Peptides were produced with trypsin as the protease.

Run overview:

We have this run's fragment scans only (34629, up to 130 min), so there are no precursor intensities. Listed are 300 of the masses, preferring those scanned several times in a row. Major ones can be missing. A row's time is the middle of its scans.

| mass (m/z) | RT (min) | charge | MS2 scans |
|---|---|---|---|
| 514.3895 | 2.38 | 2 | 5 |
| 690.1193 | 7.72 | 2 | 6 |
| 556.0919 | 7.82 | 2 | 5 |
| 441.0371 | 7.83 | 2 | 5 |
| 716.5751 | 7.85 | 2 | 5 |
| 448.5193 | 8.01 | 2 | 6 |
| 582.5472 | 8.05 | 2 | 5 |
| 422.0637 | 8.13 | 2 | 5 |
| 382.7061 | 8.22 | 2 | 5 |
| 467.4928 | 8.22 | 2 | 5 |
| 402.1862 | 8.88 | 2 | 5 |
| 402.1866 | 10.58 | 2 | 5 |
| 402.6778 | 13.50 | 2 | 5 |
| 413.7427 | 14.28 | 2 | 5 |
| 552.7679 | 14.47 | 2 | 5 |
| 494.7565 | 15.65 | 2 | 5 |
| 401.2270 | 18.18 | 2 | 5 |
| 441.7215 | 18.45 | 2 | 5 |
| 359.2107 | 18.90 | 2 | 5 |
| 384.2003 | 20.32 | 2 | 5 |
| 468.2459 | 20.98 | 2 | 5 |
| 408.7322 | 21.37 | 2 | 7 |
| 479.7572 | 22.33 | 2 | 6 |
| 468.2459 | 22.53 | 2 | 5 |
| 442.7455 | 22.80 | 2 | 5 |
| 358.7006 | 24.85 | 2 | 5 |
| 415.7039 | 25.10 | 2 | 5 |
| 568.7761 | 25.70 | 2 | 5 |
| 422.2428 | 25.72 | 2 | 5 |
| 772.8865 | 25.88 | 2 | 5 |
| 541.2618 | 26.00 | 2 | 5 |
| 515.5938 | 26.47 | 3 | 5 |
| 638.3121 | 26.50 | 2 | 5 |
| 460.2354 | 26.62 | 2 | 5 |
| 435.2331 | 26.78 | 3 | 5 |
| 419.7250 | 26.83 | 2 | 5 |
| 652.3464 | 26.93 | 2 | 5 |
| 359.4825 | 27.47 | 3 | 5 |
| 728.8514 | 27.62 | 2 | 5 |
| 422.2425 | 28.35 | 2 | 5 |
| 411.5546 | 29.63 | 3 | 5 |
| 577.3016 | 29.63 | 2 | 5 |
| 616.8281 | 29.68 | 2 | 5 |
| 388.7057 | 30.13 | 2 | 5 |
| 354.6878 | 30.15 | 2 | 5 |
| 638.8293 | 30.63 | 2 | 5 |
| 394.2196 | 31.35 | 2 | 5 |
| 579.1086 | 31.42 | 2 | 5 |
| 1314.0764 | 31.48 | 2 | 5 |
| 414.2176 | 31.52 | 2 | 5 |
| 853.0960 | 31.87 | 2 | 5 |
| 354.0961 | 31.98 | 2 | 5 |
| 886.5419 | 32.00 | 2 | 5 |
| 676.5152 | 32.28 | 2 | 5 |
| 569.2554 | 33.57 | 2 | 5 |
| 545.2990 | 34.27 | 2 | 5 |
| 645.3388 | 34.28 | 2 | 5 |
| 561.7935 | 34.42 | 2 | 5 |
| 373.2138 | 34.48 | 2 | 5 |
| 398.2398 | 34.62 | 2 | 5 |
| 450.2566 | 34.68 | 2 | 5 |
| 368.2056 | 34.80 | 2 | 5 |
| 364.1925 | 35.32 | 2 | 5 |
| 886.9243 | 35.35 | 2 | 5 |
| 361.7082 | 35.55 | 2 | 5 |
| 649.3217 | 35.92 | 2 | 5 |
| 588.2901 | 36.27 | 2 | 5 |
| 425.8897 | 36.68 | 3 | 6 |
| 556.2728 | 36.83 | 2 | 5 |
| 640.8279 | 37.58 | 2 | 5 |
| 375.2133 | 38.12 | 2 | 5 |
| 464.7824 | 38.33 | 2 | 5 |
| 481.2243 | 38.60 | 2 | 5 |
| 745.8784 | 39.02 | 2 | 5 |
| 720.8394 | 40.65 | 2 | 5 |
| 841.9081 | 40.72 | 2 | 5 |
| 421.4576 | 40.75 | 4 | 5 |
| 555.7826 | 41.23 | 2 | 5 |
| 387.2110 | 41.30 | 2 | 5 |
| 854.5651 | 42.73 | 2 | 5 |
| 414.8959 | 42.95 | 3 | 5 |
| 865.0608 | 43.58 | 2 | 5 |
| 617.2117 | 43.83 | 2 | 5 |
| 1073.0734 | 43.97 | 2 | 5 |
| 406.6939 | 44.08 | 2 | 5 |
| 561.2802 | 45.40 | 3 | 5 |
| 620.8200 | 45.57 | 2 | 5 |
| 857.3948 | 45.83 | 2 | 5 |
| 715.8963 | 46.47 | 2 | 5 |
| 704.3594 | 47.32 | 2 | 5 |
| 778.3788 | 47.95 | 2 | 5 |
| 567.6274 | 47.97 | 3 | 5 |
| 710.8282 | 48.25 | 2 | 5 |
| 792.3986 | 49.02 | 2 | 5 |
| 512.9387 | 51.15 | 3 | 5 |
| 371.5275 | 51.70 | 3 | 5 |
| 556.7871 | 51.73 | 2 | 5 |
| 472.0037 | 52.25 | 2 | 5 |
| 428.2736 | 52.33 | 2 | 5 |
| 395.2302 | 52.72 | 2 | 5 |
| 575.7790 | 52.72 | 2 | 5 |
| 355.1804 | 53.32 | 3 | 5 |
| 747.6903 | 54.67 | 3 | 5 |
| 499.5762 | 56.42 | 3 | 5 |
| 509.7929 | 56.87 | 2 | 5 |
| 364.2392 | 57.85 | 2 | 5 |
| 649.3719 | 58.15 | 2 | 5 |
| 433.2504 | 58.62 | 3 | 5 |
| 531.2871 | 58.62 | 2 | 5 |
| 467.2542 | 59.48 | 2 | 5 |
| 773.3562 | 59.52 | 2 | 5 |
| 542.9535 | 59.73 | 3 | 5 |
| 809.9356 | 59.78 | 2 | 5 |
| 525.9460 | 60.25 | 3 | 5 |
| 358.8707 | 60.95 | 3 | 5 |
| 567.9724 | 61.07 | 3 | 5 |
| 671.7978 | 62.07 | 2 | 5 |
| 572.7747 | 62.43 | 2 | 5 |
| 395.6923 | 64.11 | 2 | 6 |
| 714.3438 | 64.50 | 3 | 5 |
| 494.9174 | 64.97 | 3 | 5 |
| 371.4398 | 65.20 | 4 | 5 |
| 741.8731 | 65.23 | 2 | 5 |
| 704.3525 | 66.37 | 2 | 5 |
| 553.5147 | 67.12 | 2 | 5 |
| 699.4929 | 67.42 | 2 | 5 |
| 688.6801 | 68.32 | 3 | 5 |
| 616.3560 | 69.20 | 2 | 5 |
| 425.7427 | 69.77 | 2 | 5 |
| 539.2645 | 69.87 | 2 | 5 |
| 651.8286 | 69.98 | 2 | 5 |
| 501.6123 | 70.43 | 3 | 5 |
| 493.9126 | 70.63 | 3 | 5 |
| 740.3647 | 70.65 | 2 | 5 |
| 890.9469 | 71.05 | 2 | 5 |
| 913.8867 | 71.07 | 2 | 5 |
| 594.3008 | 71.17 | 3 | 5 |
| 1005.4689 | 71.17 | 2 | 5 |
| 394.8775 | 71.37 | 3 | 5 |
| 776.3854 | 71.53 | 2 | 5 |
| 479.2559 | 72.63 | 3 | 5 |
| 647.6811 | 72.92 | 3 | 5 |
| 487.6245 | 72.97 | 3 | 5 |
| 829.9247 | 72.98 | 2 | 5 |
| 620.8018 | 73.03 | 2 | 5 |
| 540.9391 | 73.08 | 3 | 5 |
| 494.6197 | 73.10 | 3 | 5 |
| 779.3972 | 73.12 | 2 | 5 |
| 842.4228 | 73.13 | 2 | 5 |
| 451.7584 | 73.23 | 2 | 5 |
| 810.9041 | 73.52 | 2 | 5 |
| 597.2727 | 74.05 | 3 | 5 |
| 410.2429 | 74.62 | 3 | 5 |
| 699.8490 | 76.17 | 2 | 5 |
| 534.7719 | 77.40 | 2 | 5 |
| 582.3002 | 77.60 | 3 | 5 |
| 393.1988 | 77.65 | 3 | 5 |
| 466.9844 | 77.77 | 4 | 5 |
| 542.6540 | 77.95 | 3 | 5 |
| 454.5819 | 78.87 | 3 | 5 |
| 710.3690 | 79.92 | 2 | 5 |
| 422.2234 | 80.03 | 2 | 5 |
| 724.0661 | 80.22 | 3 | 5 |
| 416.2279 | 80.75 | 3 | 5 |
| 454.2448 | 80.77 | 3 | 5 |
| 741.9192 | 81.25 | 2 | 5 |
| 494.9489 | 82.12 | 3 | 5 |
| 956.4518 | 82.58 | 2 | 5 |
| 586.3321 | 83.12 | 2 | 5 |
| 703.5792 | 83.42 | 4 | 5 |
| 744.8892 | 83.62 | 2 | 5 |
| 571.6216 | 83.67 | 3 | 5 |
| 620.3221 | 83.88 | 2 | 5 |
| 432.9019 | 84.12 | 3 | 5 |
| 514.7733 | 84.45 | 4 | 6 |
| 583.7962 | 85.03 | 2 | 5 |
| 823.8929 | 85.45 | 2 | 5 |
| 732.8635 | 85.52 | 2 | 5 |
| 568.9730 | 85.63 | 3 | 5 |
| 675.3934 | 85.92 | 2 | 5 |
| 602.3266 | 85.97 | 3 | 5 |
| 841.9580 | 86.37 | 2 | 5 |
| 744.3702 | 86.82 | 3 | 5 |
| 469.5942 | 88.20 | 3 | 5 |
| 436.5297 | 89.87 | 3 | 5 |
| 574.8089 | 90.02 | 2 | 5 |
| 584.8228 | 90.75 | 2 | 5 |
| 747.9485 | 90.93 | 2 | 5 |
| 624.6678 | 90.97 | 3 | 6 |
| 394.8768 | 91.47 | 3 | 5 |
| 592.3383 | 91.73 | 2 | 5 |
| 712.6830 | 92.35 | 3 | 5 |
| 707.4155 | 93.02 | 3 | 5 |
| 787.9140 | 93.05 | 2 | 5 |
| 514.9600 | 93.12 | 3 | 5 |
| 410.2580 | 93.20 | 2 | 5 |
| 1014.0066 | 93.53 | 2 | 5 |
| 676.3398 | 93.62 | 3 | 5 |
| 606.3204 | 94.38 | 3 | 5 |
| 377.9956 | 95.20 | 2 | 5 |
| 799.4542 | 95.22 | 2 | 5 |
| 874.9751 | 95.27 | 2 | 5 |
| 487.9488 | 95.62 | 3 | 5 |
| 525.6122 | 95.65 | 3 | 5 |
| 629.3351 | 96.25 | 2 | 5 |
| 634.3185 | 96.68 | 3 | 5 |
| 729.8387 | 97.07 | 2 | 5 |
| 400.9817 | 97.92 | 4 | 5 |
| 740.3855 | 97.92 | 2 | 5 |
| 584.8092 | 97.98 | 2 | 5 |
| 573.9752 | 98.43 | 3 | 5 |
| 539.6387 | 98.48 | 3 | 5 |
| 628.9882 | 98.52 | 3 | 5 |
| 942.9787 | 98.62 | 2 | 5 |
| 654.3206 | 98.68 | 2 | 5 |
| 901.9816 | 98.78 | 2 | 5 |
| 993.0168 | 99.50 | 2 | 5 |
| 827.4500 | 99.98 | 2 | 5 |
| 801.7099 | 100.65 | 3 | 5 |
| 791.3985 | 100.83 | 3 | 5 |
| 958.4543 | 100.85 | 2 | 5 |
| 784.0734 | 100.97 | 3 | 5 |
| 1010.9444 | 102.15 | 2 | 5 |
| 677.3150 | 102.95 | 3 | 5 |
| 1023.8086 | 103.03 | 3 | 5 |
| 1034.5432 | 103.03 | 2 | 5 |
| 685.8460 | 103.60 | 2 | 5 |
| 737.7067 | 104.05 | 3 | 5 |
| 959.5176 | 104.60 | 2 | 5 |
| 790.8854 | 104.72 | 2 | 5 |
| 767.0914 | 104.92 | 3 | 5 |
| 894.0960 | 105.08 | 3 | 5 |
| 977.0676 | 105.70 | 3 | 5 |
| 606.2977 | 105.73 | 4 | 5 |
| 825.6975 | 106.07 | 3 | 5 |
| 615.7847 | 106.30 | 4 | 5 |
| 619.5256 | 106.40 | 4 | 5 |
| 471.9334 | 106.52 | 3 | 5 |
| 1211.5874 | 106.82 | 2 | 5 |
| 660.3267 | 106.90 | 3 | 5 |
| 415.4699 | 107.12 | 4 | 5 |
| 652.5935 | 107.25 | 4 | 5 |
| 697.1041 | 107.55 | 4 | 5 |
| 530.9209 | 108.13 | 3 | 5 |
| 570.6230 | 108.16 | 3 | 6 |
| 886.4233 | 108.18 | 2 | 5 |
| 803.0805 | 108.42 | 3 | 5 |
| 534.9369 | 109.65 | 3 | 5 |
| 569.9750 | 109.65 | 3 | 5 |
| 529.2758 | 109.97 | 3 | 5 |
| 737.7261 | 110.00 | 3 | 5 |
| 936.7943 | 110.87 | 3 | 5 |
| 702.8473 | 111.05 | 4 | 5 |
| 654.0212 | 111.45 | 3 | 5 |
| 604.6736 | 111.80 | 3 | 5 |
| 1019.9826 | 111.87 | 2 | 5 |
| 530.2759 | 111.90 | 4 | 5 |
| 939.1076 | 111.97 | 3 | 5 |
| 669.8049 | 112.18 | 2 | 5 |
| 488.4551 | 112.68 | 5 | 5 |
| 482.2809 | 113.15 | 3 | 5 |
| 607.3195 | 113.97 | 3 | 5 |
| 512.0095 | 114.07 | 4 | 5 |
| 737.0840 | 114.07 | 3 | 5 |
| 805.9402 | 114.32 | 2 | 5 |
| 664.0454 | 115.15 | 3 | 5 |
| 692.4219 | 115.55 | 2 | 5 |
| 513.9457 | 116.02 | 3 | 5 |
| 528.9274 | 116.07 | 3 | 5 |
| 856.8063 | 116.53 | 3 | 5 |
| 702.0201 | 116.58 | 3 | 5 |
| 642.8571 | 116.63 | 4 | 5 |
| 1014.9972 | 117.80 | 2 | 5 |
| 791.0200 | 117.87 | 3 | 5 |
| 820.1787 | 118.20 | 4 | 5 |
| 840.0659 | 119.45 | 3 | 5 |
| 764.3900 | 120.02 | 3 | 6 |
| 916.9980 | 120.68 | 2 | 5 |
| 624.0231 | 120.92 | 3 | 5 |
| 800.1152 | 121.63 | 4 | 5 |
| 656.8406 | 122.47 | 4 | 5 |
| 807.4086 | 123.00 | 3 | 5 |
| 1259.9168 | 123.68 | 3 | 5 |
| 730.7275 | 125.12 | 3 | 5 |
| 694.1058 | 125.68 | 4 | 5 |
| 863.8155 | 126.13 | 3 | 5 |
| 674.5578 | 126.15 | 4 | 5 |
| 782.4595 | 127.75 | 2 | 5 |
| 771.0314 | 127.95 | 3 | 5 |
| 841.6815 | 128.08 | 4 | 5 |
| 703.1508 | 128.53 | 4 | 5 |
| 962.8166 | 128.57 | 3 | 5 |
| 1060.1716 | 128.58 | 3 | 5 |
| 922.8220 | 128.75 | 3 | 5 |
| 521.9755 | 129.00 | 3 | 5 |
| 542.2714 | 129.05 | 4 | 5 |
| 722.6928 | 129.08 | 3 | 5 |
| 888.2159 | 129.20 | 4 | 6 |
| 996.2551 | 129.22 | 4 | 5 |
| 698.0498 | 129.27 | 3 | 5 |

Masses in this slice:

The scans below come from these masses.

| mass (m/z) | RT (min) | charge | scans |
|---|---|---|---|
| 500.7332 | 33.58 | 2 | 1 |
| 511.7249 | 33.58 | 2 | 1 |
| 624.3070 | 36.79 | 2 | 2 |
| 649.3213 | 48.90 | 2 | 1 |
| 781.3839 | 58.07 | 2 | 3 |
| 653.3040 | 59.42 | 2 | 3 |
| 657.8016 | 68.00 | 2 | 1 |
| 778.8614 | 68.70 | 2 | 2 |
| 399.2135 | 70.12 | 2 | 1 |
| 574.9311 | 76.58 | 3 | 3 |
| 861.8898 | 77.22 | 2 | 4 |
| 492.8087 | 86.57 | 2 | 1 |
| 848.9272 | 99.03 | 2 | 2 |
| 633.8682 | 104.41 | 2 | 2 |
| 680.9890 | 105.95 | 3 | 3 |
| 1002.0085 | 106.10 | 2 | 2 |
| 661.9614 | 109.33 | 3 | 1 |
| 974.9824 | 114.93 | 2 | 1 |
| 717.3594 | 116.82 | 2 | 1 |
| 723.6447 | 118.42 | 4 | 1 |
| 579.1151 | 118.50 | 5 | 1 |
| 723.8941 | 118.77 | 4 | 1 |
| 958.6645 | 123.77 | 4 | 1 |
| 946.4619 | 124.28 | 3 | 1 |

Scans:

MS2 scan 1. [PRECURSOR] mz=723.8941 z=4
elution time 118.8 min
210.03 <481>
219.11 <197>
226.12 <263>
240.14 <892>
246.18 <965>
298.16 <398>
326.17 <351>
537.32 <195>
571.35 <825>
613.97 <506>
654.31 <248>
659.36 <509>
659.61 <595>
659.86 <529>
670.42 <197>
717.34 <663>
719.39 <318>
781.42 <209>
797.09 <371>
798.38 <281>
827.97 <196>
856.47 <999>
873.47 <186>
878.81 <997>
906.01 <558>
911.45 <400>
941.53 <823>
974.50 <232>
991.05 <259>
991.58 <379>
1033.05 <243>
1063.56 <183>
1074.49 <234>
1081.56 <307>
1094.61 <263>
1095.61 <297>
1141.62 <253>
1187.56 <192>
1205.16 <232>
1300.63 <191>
What each peak is:
- y2, 246.18
- y5, 571.35
- y6, 670.42
- y16(2+), 827.97
- y17(2+), 856.47
- y18(2+), 906.01
- y19(2+), 941.53
- y20(2+), 991.05
- y24(2+), 1205.16
- y26(3+), 878.81
- y26(4+), 659.36
- b7, 798.38
- b8, 911.45
- b10, 1081.56
- b2-18, 240.14
- b10-18, 1063.56
- precursor-17(4+), 719.39
- int PQ, 226.12
- int PLD, 326.17
- int PQEGEI, 654.31
- y26(4+) M+1, 659.61
- y26(4+) M+2, 659.86
Candidates:
- EKPQEGEIVAVGSGARDEAGKLVPLDVK with an M+1 precursor [90%]

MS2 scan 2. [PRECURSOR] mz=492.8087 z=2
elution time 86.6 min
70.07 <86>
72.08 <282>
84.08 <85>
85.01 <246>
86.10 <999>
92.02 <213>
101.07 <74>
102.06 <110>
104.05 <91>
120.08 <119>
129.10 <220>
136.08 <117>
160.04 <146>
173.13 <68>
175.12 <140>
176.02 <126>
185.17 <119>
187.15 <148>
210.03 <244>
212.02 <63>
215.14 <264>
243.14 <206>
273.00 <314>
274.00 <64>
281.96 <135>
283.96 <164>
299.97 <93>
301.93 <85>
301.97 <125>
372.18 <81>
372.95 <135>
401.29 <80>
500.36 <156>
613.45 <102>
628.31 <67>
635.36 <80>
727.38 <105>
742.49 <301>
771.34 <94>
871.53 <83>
What each peak is:
- y1, 175.12
- y3, 401.29
- y4, 500.36
- y5, 613.45
- y6, 742.49
- y7, 871.53
- b2, 243.14
- b3, 372.18
- a2, 215.14
- imm. V, 72.08
- imm. L/I, 86.10
- imm. E, 102.06
Candidates:
- LEEIVILR [99%]

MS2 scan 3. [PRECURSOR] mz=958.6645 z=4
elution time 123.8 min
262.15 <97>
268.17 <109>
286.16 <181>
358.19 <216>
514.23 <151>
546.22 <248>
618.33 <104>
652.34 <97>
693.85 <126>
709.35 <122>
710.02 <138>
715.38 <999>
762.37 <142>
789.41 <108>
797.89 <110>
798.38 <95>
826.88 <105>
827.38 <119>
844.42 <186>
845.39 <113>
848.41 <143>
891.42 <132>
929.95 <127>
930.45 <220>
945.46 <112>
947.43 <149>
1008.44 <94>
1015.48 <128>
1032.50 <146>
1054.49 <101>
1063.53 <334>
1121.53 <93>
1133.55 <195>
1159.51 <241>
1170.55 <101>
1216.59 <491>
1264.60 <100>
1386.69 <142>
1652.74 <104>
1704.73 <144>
What each peak is: nothing assigned
Candidates: unidentified

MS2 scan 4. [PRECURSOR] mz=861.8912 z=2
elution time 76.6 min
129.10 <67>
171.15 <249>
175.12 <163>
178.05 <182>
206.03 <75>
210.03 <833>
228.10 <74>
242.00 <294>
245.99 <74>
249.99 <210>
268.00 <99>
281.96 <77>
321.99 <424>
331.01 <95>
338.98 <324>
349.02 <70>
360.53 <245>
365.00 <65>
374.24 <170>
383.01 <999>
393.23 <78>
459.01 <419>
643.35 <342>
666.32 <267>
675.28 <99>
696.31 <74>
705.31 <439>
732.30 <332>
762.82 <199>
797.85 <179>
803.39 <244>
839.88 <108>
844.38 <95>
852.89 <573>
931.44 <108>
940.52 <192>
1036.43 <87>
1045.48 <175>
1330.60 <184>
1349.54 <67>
What each peak is:
- y1, 175.12
- y3, 393.23
- y6, 666.32
- y7, 803.39
- y8, 931.44
- y9, 1045.48
- y12, 1330.60
- b3-18, 228.10
- precursor-18(2+), 852.89
Candidates:
- ASSFGDLNQHGTDAFR [90%]

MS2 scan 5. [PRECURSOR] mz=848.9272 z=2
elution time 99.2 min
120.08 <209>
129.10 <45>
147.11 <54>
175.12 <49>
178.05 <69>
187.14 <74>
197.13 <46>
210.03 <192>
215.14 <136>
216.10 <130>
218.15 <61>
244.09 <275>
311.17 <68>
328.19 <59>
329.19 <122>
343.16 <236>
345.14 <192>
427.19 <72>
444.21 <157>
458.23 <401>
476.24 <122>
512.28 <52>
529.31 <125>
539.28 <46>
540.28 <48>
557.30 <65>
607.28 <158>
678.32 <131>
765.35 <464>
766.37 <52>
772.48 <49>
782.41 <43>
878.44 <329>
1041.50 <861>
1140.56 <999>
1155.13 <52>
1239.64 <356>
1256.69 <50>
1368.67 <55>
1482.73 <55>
What each peak is:
- y1, 147.11
- y2, 218.15
- y4, 476.24
- y5, 607.28
- y6, 678.32
- y7, 765.35
- y8, 878.44
- y9, 1041.50
- y10, 1140.56
- y11, 1239.64
- y12, 1368.67
- y13, 1482.73
- b2, 215.14
- b3, 329.19
- b4, 458.23
- b5, 557.30
- y1-18, 129.10
- b2-18, 197.13
- b3-18, 311.17
- b5-18, 539.28
- b5-17, 540.28
- a2, 187.14
- a5, 529.31
- int TN, 216.10
- int NE, 244.09
- int EVV, 328.19
- int NEV, 343.16
- int TNE, 345.14
- int TNEV, 444.21
Candidates:
- LTNEVVYLSAMEEAK [99%]

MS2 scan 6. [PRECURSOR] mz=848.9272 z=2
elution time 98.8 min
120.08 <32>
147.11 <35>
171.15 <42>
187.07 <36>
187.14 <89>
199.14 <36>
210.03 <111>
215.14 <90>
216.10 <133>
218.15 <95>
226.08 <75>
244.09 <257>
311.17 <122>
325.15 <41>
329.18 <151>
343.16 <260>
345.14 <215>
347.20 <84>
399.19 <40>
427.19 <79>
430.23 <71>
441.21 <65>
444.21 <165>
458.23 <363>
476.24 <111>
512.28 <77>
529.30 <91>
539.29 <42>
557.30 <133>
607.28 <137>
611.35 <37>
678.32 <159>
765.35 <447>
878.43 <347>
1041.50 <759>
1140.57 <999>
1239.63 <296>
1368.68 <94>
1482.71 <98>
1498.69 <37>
Same precursor as scan 5 and at about the same time. Shared peaks include scan 5's y6, y7, y8, y9, y10, y11, y12 and y13.
What each peak is:
- y1, 147.11
- y2, 218.15
- y3, 347.20
- y4, 476.24
- y5, 607.28
- y6, 678.32
- y7, 765.35
- y8, 878.43
- y9, 1041.50
- y10, 1140.57
- y11, 1239.63
- y12, 1368.68
- y13, 1482.71
- b2, 215.14
- b3, 329.18
- b4, 458.23
- b5, 557.30
- b3-18, 311.17
- b4-17, 441.21
- b5-18, 539.29
- a2, 187.14
- a4, 430.23
- a5, 529.30
- int VV-28, 171.15
- int VV, 199.14
- int TN, 216.10
- int NE-18, 226.08
- int NE, 244.09
- int NEV-18, 325.15
- int NEV, 343.16
- int TNE, 345.14
- int TNEV, 444.21
Candidates:
- LTNEVVYLSAMEEAK [99%]

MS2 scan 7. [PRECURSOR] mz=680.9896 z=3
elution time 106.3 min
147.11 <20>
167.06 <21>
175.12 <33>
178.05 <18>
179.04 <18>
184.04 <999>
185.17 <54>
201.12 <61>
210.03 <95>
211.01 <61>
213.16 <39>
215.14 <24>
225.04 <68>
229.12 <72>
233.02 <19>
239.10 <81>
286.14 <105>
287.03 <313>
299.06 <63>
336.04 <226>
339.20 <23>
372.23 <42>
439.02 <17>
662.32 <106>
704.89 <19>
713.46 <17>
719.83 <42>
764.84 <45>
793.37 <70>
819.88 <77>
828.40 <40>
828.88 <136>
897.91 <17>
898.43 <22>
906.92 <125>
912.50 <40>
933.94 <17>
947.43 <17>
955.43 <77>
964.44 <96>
What each peak is:
- y1, 147.11
- y7, 713.46
- y14(2+), 662.32
- y15(2+), 719.83
- y16(2+), 793.37
- y17(2+), 828.88
- y19(2+), 906.92
- y20(2+), 964.44
- b2, 229.12
- b3, 286.14
- y17-18(2+), 819.88
- y19-18(2+), 897.91
- y19-17(2+), 898.43
- y20-18(2+), 955.43
- a2, 201.12
- int QPL, 339.20
Candidates:
- IDGVAFDGGTGGDQPLVLGSK + a calcium ion in place of two protons (+37.947 Da) (site open) [40%]
- anything else [60%]

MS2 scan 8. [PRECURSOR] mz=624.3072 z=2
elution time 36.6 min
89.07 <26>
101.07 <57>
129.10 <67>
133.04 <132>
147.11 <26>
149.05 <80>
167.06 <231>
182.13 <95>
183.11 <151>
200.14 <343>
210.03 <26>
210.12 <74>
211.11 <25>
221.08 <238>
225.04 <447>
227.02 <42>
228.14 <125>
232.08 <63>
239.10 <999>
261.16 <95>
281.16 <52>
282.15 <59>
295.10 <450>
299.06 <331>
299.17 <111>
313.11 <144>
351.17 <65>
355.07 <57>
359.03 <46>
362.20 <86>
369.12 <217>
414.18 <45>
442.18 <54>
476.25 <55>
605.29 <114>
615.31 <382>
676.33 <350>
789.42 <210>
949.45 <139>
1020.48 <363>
What each peak is:
- y1, 147.11
- y3, 261.16
- y4, 362.20
- y5, 476.25
- y6, 605.29
- y7, 676.33
- y8, 789.42
- y9, 949.45
- y10, 1020.48
- b2, 228.14
- b3, 299.17
- y1-18, 129.10
- b2-18, 210.12
- b2-17, 211.11
- b3-18, 281.16
- b3-17, 282.15
- b4-17, 442.18
- a1, 101.07
- a2, 200.14
- precursor-18(2+), 615.31
- int AC[+57.0215], 232.08
- imm. C(cam), 133.04
Candidates:
- QVAC[+57.0215]LAENTGGK [99%]

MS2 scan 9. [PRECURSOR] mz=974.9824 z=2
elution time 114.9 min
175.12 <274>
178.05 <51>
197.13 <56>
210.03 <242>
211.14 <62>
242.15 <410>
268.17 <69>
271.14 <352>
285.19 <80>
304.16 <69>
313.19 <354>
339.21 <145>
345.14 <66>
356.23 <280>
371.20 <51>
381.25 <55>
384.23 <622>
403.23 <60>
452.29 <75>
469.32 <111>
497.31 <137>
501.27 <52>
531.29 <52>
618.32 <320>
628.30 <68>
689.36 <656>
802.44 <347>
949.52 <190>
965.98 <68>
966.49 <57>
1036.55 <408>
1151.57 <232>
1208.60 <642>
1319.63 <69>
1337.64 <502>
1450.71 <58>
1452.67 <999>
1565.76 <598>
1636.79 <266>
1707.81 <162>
What each peak is:
- y1, 175.12
- y2, 304.16
- y3, 403.23
- y4, 531.29
- y5, 618.32
- y6, 689.36
- y7, 802.44
- y8, 949.52
- y9, 1036.55
- y10, 1151.57
- y11, 1208.60
- y12, 1337.64
- y13, 1452.67
- y14, 1565.76
- y15, 1636.79
- y16, 1707.81
- b3, 242.15
- b4, 313.19
- b5, 384.23
- b6, 497.31
- y12-18, 1319.63
- a4, 285.19
- a5, 356.23
- precursor-18(2+), 965.98
Candidates:
- GAIAALDEGDSFIASQVER [99%]

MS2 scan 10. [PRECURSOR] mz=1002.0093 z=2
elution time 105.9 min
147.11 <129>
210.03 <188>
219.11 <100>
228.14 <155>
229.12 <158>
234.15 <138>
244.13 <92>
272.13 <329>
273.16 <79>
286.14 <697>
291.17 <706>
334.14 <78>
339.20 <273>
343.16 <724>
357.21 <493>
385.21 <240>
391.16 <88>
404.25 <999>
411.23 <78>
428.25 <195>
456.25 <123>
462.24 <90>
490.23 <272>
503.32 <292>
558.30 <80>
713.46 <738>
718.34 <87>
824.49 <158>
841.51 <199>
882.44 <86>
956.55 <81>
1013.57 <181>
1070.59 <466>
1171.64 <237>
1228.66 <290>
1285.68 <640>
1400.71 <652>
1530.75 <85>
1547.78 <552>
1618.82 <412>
What each peak is:
- y1, 147.11
- y2, 234.15
- y3, 291.17
- y4, 404.25
- y5, 503.32
- y7, 713.46
- y8, 841.51
- y9, 956.55
- y10, 1013.57
- y11, 1070.59
- y12, 1171.64
- y13, 1228.66
- y14, 1285.68
- y15, 1400.71
- y16, 1547.78
- y17, 1618.82
- b2, 229.12
- b3, 286.14
- b4, 385.21
- b5, 456.25
- b7, 718.34
- y3-18, 273.16
- y8-17, 824.49
- y16-17, 1530.75
- a4, 357.21
- a5, 428.25
- int AF, 219.11
- int GVA, 228.14
- int DGV, 272.13
- int AFD, 334.14
- int QPL, 339.20
- int DGVA, 343.16
- int AFDG, 391.16
Candidates:
- IDGVAFDGGTGGDQPLVLGSK [99%]

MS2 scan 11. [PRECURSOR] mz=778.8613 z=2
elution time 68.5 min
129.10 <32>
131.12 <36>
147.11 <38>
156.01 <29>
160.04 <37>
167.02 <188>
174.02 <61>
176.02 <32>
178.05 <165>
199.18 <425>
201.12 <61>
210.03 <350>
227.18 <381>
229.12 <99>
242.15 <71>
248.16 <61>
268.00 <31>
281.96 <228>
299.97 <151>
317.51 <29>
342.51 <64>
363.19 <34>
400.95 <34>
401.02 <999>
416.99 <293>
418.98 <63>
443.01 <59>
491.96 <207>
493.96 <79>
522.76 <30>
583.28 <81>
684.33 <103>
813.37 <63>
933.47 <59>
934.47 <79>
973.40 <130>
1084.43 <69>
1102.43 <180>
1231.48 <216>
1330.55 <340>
What each peak is:
- y1, 147.11
- y2, 248.16
- y3, 363.19
- y5, 583.28
- y6, 684.33
- y7, 813.37
- y8, 973.40
- y9, 1102.43
- y10, 1231.48
- y11, 1330.55
- b2, 227.18
- y1-18, 129.10
- y9-18, 1084.43
- a2, 199.18
Candidates:
- LIVEEC[+57.0215]ETGYDTK [99%]

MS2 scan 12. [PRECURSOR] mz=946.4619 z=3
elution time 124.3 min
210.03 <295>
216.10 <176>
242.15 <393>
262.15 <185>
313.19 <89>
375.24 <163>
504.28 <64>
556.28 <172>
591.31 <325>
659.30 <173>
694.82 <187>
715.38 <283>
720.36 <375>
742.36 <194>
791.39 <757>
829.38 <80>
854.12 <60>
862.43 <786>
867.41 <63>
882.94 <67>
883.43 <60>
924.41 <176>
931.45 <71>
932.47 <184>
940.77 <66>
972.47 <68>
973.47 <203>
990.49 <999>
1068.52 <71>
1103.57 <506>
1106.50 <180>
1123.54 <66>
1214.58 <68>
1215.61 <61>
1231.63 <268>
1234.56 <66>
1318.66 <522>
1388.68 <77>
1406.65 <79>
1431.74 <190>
What each peak is:
- y2, 262.15
- y3, 375.24
- y4, 504.28
- y5, 591.31
- y6, 720.36
- y7, 791.39
- y8, 862.43
- y9, 990.49
- y10, 1103.57
- y11, 1231.63
- y12, 1318.66
- y13, 1431.74
- b2, 242.15
- b3, 313.19
- b6, 556.28
- b7, 742.36
- b8, 829.38
- b10, 1106.50
- b11, 1234.56
- b13, 1406.65
- y9-18, 972.47
- y9-17, 973.47
- int SQ, 216.10
Candidates:
- LQADGAWSNYQTALSQLQAAESELSR [99%]

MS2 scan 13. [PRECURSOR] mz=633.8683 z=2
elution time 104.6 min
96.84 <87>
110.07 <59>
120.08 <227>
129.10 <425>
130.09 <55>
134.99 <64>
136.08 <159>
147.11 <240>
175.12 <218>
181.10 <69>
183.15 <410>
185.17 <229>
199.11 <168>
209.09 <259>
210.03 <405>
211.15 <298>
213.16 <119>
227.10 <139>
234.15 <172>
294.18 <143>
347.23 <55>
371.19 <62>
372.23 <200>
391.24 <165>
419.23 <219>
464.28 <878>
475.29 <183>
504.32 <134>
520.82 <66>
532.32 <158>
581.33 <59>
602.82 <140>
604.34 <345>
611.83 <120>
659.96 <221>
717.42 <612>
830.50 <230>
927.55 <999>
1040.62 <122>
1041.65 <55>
What each peak is:
- y1, 147.11
- y2, 234.15
- y3, 347.23
- y4, 475.29
- y5, 604.34
- y6, 717.42
- y7, 830.50
- y8, 927.55
- y8(2+), 464.28
- y9(2+), 520.82
- b2, 227.10
- y1-18, 129.10
- y1-17, 130.09
- b2-18, 209.09
- b4-18, 419.23
- b5-18, 532.32
- a2, 199.11
- int PL-28, 183.15
- int PL, 211.15
- int IEQ, 371.19
- int PLIEQ, 581.33
Candidates:
- EPLPLIEQLSK [99%]

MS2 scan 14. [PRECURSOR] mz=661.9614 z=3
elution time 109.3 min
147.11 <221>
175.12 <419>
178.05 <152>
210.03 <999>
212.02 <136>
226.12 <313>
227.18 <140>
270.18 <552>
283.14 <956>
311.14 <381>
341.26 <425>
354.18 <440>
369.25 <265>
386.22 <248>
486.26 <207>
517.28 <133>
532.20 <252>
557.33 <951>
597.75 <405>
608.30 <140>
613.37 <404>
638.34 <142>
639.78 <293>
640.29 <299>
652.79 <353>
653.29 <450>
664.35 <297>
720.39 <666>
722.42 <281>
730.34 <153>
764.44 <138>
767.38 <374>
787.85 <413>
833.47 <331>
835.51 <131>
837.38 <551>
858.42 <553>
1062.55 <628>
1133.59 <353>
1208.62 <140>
What each peak is:
- y1, 175.12
- y4, 517.28
- y5, 664.35
- y7, 858.42
- y8(2+), 486.26
- y10(2+), 608.30
- y12(2+), 730.34
- y13(2+), 787.85
- y14(2+), 837.38
- b2, 311.14
- a2, 283.14
Candidates:
- FYVDDEEDIGHFVNER [99%]

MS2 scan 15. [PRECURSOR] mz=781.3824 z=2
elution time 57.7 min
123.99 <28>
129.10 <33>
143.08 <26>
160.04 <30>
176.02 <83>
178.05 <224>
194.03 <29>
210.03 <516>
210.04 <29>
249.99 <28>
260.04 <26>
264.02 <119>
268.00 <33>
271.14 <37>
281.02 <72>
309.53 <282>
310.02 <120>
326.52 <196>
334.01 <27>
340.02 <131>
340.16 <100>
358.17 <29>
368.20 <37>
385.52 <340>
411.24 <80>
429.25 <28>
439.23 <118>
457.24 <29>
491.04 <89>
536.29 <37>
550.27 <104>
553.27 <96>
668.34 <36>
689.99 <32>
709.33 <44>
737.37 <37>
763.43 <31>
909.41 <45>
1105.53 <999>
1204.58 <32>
What each peak is:
- y6, 709.33
- y8, 909.41
- y10, 1105.53
- y10(2+), 553.27
- b2, 143.08
- b4, 271.14
- b5, 358.17
- b6, 457.24
- b5-18, 340.16
- b6-18, 439.23
- b7-18, 536.29
- a6, 429.25
Candidates:
- AAAGSVPVEAGENAYR [90%]

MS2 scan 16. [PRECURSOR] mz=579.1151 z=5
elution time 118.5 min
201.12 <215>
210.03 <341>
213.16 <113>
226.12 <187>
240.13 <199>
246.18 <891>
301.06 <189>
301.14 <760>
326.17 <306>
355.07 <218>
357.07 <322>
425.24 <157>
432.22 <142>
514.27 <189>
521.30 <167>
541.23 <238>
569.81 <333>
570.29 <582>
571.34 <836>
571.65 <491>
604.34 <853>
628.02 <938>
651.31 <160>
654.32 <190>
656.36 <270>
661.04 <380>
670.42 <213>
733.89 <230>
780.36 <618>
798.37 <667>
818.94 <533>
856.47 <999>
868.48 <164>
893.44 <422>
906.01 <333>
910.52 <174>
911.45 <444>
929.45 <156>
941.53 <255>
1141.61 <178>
What each peak is:
- y2, 246.18
- y5, 571.34
- y6, 670.42
- y17(2+), 856.47
- y18(2+), 906.01
- y18(3+), 604.34
- y19(2+), 941.53
- y19(3+), 628.02
- y20(3+), 661.04
- b7, 798.37
- b8, 911.45
- b2-18, 240.13
- b6-18, 651.31
- b7-18, 780.36
- b8-18, 893.44
- int PQ, 226.12
- int PLD, 326.17
- int VPLD, 425.24
- int PQEGE, 541.23
Candidates:
- EKPQEGEIVAVGSGARDEAGKLVPLDVK [90%]

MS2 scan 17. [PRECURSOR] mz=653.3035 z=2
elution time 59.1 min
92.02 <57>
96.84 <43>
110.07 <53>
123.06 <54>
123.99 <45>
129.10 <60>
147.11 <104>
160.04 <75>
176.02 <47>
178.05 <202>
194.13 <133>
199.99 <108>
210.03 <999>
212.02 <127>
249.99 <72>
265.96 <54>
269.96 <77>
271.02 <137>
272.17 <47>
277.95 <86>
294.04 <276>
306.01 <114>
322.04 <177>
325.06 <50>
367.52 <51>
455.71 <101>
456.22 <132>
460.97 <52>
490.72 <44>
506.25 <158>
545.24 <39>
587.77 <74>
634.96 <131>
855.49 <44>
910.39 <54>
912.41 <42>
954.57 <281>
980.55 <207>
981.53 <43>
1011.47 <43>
What each peak is: nothing assigned
Candidates: no reliable match

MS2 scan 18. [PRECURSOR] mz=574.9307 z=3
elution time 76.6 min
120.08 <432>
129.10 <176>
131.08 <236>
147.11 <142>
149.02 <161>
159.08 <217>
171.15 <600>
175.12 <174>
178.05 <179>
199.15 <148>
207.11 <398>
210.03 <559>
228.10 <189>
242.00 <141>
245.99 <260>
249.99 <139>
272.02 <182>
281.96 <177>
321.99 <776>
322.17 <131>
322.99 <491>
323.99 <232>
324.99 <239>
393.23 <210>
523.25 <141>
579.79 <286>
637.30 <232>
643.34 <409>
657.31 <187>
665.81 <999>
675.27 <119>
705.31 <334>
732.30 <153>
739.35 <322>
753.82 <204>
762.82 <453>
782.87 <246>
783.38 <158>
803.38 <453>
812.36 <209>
Same neutral mass as scan 4, at another charge and at about the same time. Shared peaks include scan 4's y1, y3 and y7.
What each peak is:
- y1, 175.12
- y3, 393.23
- y7, 803.38
- y9(2+), 523.25
- y10(2+), 579.79
- y11(2+), 637.30
- y12(2+), 665.81
- y13(2+), 739.35
- y14(2+), 782.87
- b2, 159.08
- b3-18, 228.10
- a2, 131.08
- imm. F, 120.08
Candidates:
- ASSFGDLNQHGTDAFR [99%]

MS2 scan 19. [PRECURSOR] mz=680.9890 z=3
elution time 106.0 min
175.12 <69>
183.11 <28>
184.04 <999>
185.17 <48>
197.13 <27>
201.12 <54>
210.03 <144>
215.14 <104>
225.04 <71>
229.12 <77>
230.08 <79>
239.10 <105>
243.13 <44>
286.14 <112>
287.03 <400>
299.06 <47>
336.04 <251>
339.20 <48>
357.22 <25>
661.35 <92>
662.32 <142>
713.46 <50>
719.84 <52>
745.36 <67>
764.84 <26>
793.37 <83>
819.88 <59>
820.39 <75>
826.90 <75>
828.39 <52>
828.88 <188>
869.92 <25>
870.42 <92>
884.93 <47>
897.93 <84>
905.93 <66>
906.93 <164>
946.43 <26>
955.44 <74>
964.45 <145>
What each peak is:
- y7, 713.46
- y14(2+), 662.32
- y15(2+), 719.84
- y16(2+), 793.37
- y17(2+), 828.88
- y19(2+), 906.93
- y20(2+), 964.45
- b2, 229.12
- b3, 286.14
- y17-18(2+), 819.88
- y19-18(2+), 897.93
- y20-18(2+), 955.44
- a2, 201.12
- int DGG, 230.08
- int QPL, 339.20
- int VLGS, 357.22
- y17-18(2+) M+1, 820.39
Candidates:
- IDGVAFDGGTGGDQPLVLGSK plus a calcium ion in place of two protons (+37.947 Da), site not determined [40%]
- anything else [60%]

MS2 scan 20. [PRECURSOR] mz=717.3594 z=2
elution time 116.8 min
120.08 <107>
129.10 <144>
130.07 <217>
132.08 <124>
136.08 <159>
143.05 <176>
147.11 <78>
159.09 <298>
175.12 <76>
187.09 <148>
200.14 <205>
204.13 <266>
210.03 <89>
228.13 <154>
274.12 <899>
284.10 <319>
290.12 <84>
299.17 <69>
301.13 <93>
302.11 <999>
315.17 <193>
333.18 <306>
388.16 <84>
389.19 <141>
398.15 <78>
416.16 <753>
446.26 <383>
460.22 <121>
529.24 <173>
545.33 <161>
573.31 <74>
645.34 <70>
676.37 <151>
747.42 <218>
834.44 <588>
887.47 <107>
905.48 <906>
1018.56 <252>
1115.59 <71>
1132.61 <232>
What each peak is:
- y1, 147.11
- y2, 204.13
- y3, 333.18
- y4, 446.26
- y5, 545.33
- y6, 676.37
- y8, 834.44
- y9, 905.48
- y10, 1018.56
- y11, 1132.61
- b2, 302.11
- b3, 416.16
- b4, 529.24
- y1-18, 129.10
- y3-18, 315.17
- y9-18, 887.47
- y11-17, 1115.59
- b2-18, 284.10
- b3-18, 398.15
- a2, 274.12
- a3, 388.16
- int NL-28, 200.14
- int NL, 228.13
- int SAM, 290.12
- int NLA, 299.17
- int WN, 301.13
- int SAMV, 389.19
- imm. W, 159.09
Candidates:
- DWNLASAMVIEGK [99%]

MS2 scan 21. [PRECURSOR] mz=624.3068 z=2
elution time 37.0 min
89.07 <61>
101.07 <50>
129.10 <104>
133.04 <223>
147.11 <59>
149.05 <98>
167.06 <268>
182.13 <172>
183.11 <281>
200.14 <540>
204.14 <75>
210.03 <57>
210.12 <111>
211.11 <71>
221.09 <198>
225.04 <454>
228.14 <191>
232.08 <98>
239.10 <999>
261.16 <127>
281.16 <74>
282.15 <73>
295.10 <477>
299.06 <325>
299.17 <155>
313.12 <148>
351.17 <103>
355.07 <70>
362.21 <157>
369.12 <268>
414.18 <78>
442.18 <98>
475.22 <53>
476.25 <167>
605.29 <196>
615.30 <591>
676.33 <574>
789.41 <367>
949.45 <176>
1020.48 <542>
Same precursor as scan 8 and at about the same time. Shared peaks include that scan's y3, y4, y5, y6, y7, y8, y9 and y10.
What each peak is:
- y1, 147.11
- y2, 204.14
- y3, 261.16
- y4, 362.21
- y5, 476.25
- y6, 605.29
- y7, 676.33
- y8, 789.41
- y9, 949.45
- y9(2+), 475.22
- y10, 1020.48
- b2, 228.14
- b3, 299.17
- y1-18, 129.10
- b2-18, 210.12
- b2-17, 211.11
- b3-18, 281.16
- b3-17, 282.15
- b4-17, 442.18
- a1, 101.07
- a2, 200.14
- precursor-18(2+), 615.30
- int AC[+57.0215], 232.08
- imm. C(cam), 133.04
Candidates:
- QVAC[+57.0215]LAENTGGK [99%]

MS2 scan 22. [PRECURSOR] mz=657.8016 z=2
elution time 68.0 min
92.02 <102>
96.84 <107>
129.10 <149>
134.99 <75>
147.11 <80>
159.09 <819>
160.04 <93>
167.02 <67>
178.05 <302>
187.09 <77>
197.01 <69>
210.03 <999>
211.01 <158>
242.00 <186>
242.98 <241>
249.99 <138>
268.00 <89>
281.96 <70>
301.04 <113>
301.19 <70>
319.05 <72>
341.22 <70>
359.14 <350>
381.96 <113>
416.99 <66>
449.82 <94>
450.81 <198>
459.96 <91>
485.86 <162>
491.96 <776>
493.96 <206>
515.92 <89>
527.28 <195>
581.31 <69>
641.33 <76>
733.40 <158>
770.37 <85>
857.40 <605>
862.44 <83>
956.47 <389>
What each peak is:
- y1, 147.11
- y3, 301.19
- y5, 527.28
- y6, 641.33
- y7, 770.37
- y8, 857.40
- y9, 956.47
- b3, 359.14
- y1-18, 129.10
- imm. W, 159.09
Candidates:
- DGWVSENPEGPK [99%]

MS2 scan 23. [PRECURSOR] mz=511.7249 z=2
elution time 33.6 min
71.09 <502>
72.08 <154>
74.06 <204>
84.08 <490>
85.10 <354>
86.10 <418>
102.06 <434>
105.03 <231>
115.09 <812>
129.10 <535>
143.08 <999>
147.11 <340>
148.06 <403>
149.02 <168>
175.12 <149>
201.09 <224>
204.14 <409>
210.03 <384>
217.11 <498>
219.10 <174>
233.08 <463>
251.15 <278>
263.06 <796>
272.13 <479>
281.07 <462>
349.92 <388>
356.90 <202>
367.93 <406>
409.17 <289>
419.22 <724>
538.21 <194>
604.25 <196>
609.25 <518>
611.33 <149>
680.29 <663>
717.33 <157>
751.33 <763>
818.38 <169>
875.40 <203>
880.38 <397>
What each peak is:
- y1, 148.06
- y2, 219.10
- y5, 538.21
- y6, 609.25
- y7, 680.29
- y8, 751.33
- y9, 880.38
- b2, 143.08
- b3, 272.13
- y2-18, 201.09
- a2, 115.09
- imm. E, 102.06
Candidates:
- AAEAAAEPAAE, carrying a sodium ion in place of a proton (+21.982 Da) at an undetermined site [90%]

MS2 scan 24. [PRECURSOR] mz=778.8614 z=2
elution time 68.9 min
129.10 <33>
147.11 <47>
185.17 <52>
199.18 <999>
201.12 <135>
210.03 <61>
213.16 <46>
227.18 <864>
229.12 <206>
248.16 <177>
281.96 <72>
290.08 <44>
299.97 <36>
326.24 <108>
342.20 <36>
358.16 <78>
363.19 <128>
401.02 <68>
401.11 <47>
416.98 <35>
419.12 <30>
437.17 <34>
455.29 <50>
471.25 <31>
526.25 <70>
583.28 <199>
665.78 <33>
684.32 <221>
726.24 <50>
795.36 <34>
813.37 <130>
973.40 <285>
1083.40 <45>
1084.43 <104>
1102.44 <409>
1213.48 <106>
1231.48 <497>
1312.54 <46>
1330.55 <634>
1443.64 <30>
Same precursor as scan 11 and at about the same time. Recurring here: scan 11's y3, y5, y6, y7, y8, y9, y10 and y11.
What each peak is:
- y1, 147.11
- y2, 248.16
- y3, 363.19
- y4, 526.25
- y5, 583.28
- y6, 684.32
- y7, 813.37
- y8, 973.40
- y9, 1102.44
- y10, 1231.48
- y11, 1330.55
- y11(2+), 665.78
- y12, 1443.64
- b2, 227.18
- b3, 326.24
- b4, 455.29
- y1-18, 129.10
- y7-18, 795.36
- y9-18, 1084.43
- y10-18, 1213.48
- y11-18, 1312.54
- a2, 199.18
- int IV-28, 185.17
- int VE-28, 201.12
- int IV, 213.16
- int VE, 229.12
- int EC[+57.0215], 290.08
- int IVE, 342.20
- int VEE, 358.16
- int EEC[+57.0215]-18, 401.11
- int EEC[+57.0215], 419.12
- int TGYD, 437.17
- int IVEE, 471.25
Candidates:
- LIVEEC[+57.0215]ETGYDTK [99%]

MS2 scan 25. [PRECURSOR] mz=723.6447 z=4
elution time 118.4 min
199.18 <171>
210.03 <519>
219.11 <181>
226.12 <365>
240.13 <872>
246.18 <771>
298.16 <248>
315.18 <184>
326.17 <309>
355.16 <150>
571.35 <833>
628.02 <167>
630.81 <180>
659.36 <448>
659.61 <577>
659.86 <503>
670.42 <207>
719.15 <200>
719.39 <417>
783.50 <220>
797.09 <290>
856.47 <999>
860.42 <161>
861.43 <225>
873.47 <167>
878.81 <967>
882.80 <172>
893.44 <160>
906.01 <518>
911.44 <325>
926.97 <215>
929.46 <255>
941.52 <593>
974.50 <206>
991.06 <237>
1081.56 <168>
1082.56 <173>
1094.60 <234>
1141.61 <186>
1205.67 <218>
Same neutral mass as scan 16, in a different charge state and at about the same time. The peaks in common include scan 16's y2, y5, y6, y17(2+), y18(2+), y19(2+) and y19(3+).
What each peak is:
- y2, 246.18
- y5, 571.35
- y6, 670.42
- y7, 783.50
- y17(2+), 856.47
- y18(2+), 906.01
- y19(2+), 941.52
- y19(3+), 628.02
- y20(2+), 991.06
- y26(3+), 878.81
- y26(4+), 659.36
- b10, 1081.56
- b26(3+), 882.80
- b2-18, 240.13
- b8-18, 893.44
- precursor-18(4+), 719.15
- precursor-17(4+), 719.39
- int PQ, 226.12
- int PLD, 326.17
- int PQE, 355.16
- b10 M+1, 1082.56
Candidates:
- EKPQEGEIVAVGSGARDEAGKLVPLDVK [90%]

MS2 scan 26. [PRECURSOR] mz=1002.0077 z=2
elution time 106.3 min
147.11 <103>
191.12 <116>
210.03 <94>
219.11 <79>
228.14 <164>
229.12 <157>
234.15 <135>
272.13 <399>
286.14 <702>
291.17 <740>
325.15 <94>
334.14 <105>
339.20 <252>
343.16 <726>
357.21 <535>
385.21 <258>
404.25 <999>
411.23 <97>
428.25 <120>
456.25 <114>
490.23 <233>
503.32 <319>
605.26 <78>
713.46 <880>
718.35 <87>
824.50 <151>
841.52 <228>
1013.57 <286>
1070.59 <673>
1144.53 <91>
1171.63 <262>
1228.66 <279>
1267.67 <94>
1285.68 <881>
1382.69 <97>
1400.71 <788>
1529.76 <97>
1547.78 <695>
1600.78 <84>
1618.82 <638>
Same precursor as scan 10 and at about the same time. Shared peaks include that scan's y10, y11, y12, y13, y14, y15, y16 and y17.
What each peak is:
- y1, 147.11
- y2, 234.15
- y3, 291.17
- y4, 404.25
- y5, 503.32
- y7, 713.46
- y8, 841.52
- y10, 1013.57
- y11, 1070.59
- y12, 1171.63
- y13, 1228.66
- y14, 1285.68
- y15, 1400.71
- y16, 1547.78
- y17, 1618.82
- b2, 229.12
- b3, 286.14
- b4, 385.21
- b5, 456.25
- b7, 718.35
- y8-17, 824.50
- y14-18, 1267.67
- y15-18, 1382.69
- y16-18, 1529.76
- a4, 357.21
- a5, 428.25
- int AF-28, 191.12
- int AF, 219.11
- int GVA, 228.14
- int DGV, 272.13
- int AFD, 334.14
- int QPL, 339.20
- int DGVA, 343.16
Candidates:
- IDGVAFDGGTGGDQPLVLGSK [99%]

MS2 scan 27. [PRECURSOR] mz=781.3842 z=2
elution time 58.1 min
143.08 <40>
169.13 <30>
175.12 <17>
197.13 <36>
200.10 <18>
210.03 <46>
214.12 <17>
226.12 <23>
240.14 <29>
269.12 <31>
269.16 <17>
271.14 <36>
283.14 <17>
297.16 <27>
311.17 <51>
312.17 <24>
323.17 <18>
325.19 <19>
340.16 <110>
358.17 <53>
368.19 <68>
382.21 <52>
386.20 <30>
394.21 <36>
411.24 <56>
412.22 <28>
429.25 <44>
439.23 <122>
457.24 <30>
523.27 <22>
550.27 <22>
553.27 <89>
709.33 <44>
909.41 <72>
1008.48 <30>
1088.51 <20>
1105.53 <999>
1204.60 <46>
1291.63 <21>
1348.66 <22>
The same precursor as scan 15 and at about the same time. Shared peaks include scan 15's b2, b4, b5, b6, y6, y8, y10 and y10(2+).
What each peak is:
- y1, 175.12
- y4, 523.27
- y6, 709.33
- y8, 909.41
- y9, 1008.48
- y10, 1105.53
- y10(2+), 553.27
- y11, 1204.60
- y12, 1291.63
- y13, 1348.66
- b2, 143.08
- b3, 214.12
- b4, 271.14
- b5, 358.17
- b6, 457.24
- y10-17, 1088.51
- b5-18, 340.16
- b6-18, 439.23
- a6, 429.25
- int VP-28, 169.13
- int VP, 197.13
- int AAG, 200.10
Candidates:
- AAAGSVPVEAGENAYR [99%]

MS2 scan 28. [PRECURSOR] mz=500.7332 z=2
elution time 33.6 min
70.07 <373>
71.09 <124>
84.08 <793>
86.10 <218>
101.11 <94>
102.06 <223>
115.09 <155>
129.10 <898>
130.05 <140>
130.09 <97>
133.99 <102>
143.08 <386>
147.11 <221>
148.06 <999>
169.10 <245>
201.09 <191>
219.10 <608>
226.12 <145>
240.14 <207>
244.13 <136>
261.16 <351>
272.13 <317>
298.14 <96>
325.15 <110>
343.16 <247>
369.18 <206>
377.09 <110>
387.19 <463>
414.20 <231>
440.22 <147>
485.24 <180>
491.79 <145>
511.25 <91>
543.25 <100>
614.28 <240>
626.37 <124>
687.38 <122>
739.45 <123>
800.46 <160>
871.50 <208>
Compared with scan 23, the neutral mass is about 21.98 Da lighter. Shared peaks include scan 23's b2, b3, y1 and y2.
What each peak is:
- y1, 148.06
- y2, 219.10
- y4, 387.19
- b2, 143.08
- b3, 272.13
- b4, 343.16
- b5, 414.20
- b6, 485.24
- b7, 614.28
- y1-18, 130.05
- y2-18, 201.09
- y4-18, 369.18
- b4-18, 325.15
- a2, 115.09
- a3, 244.13
- int PA, 169.10
- int PAA, 240.14
- int AEP, 298.14
- imm. P, 70.07
- imm. E, 102.06
Candidates:
- AAEAAAEPAAE [99%]
Apparently also in the isolation window: KALNQAINK (2+), giving y1 147.11, y2 261.16, b6 626.37, y6 687.38, b7 739.45, y7 800.46, y8 871.50

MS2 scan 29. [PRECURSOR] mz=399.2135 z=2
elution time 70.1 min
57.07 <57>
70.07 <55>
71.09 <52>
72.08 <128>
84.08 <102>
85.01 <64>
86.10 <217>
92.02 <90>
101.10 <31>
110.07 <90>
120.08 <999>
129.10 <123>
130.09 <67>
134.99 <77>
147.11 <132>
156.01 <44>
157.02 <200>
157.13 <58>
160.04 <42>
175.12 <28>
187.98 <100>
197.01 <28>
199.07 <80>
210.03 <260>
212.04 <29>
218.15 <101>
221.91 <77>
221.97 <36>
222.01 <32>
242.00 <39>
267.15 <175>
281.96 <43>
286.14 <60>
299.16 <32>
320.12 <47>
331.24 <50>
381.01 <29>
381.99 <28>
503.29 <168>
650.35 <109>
What each peak is:
- y1, 147.11
- y2, 218.15
- y3, 331.24
- y5, 503.29
- y6, 650.35
- y1-18, 129.10
- y1-17, 130.09
- a2, 267.15
- int GDI, 286.14
- int FGD, 320.12
- imm. K-17, 84.08
- imm. L/I, 86.10
- imm. F, 120.08
Candidates:
- FFGDIAK [99%]

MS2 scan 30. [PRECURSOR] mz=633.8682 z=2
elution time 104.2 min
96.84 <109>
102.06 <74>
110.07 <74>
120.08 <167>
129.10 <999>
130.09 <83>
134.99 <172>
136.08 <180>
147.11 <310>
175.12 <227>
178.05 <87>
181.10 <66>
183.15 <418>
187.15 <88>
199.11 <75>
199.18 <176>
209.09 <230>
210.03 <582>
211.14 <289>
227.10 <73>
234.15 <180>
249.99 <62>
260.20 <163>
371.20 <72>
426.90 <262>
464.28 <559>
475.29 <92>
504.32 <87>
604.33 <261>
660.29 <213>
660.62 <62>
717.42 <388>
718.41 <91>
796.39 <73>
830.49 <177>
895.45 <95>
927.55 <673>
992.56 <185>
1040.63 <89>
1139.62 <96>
Same precursor as scan 13 and at about the same time. Shared peaks include scan 13's y1, y2, y4, y5, y6, y7, y8 and y8(2+).
What each peak is:
- y1, 147.11
- y2, 234.15
- y4, 475.29
- y5, 604.33
- y6, 717.42
- y7, 830.49
- y8, 927.55
- y8(2+), 464.28
- y9, 1040.63
- b2, 227.10
- y1-18, 129.10
- y1-17, 130.09
- b2-18, 209.09
- a1, 102.06
- a2, 199.11
- int IEQ, 371.20
Candidates:
- EPLPLIEQLSK [99%]

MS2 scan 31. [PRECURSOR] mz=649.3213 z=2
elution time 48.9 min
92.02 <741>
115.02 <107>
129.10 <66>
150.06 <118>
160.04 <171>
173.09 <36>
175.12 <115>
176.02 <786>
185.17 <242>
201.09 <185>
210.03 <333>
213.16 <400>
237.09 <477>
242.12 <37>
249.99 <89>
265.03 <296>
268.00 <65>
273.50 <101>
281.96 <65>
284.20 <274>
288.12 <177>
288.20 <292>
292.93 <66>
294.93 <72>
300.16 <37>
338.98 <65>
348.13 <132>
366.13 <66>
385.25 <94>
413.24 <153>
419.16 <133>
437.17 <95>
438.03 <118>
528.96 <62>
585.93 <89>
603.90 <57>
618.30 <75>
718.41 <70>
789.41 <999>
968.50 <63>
What each peak is: nothing assigned
Candidates: unassigned

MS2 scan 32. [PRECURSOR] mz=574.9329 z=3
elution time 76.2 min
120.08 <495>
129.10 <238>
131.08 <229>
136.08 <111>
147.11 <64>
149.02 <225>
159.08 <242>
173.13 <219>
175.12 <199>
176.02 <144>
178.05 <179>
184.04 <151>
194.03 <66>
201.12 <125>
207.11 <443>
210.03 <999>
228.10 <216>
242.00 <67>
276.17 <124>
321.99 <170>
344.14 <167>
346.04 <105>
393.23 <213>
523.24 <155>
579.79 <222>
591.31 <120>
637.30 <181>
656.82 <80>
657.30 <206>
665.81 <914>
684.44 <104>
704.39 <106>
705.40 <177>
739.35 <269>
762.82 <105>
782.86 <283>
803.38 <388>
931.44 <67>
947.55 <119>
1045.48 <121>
Same precursor as scan 18 and at about the same time. The peaks in common include that scan's y3, y7, y9(2+), y10(2+), y11(2+), y12(2+), y13(2+) and y14(2+).
What each peak is:
- y1, 175.12
- y3, 393.23
- y7, 803.38
- y8, 931.44
- y9, 1045.48
- y9(2+), 523.24
- y10(2+), 579.79
- y11(2+), 637.30
- y12(2+), 665.81
- y13(2+), 739.35
- y14(2+), 782.86
- b2, 159.08
- y12-17(2+), 657.30
- b3-18, 228.10
- a2, 131.08
- imm. F, 120.08
Candidates:
- ASSFGDLNQHGTDAFR [99%]

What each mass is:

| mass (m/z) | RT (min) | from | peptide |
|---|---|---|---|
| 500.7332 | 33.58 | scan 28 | AAEAAAEPAAE |
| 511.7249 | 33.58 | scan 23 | AAEAAAEPAAE with a sodium ion in place of a proton (+21.982 Da); the site is not settled |
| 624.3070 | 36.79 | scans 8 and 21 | QVAC[+57.0215]LAENTGGK |
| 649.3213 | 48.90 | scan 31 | unlabelled |
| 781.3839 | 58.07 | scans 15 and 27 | AAAGSVPVEAGENAYR |
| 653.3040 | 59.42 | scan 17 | unlabelled |
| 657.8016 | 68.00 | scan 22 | DGWVSENPEGPK |
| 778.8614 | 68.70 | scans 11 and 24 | LIVEEC[+57.0215]ETGYDTK |
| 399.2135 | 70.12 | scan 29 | FFGDIAK |
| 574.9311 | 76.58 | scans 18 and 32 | ASSFGDLNQHGTDAFR |
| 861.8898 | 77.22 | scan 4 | ASSFGDLNQHGTDAFR |
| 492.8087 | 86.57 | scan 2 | LEEIVILR |
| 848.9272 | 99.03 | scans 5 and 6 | LTNEVVYLSAMEEAK |
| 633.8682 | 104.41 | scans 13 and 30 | EPLPLIEQLSK |
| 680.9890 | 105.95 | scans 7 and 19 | IDGVAFDGGTGGDQPLVLGSK plus a calcium ion in place of two protons (+37.947 Da), site not determined (only a guess) |
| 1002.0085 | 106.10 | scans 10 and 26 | IDGVAFDGGTGGDQPLVLGSK |
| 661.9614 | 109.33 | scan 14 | FYVDDEEDIGHFVNER |
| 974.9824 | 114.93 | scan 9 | GAIAALDEGDSFIASQVER |
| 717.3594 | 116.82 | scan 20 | DWNLASAMVIEGK |
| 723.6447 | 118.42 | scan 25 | EKPQEGEIVAVGSGARDEAGKLVPLDVK |
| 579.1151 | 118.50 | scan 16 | EKPQEGEIVAVGSGARDEAGKLVPLDVK |
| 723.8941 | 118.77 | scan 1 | EKPQEGEIVAVGSGARDEAGKLVPLDVK with an M+1 precursor |
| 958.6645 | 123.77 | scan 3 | unlabelled |
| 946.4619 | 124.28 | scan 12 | LQADGAWSNYQTALSQLQAAESELSR |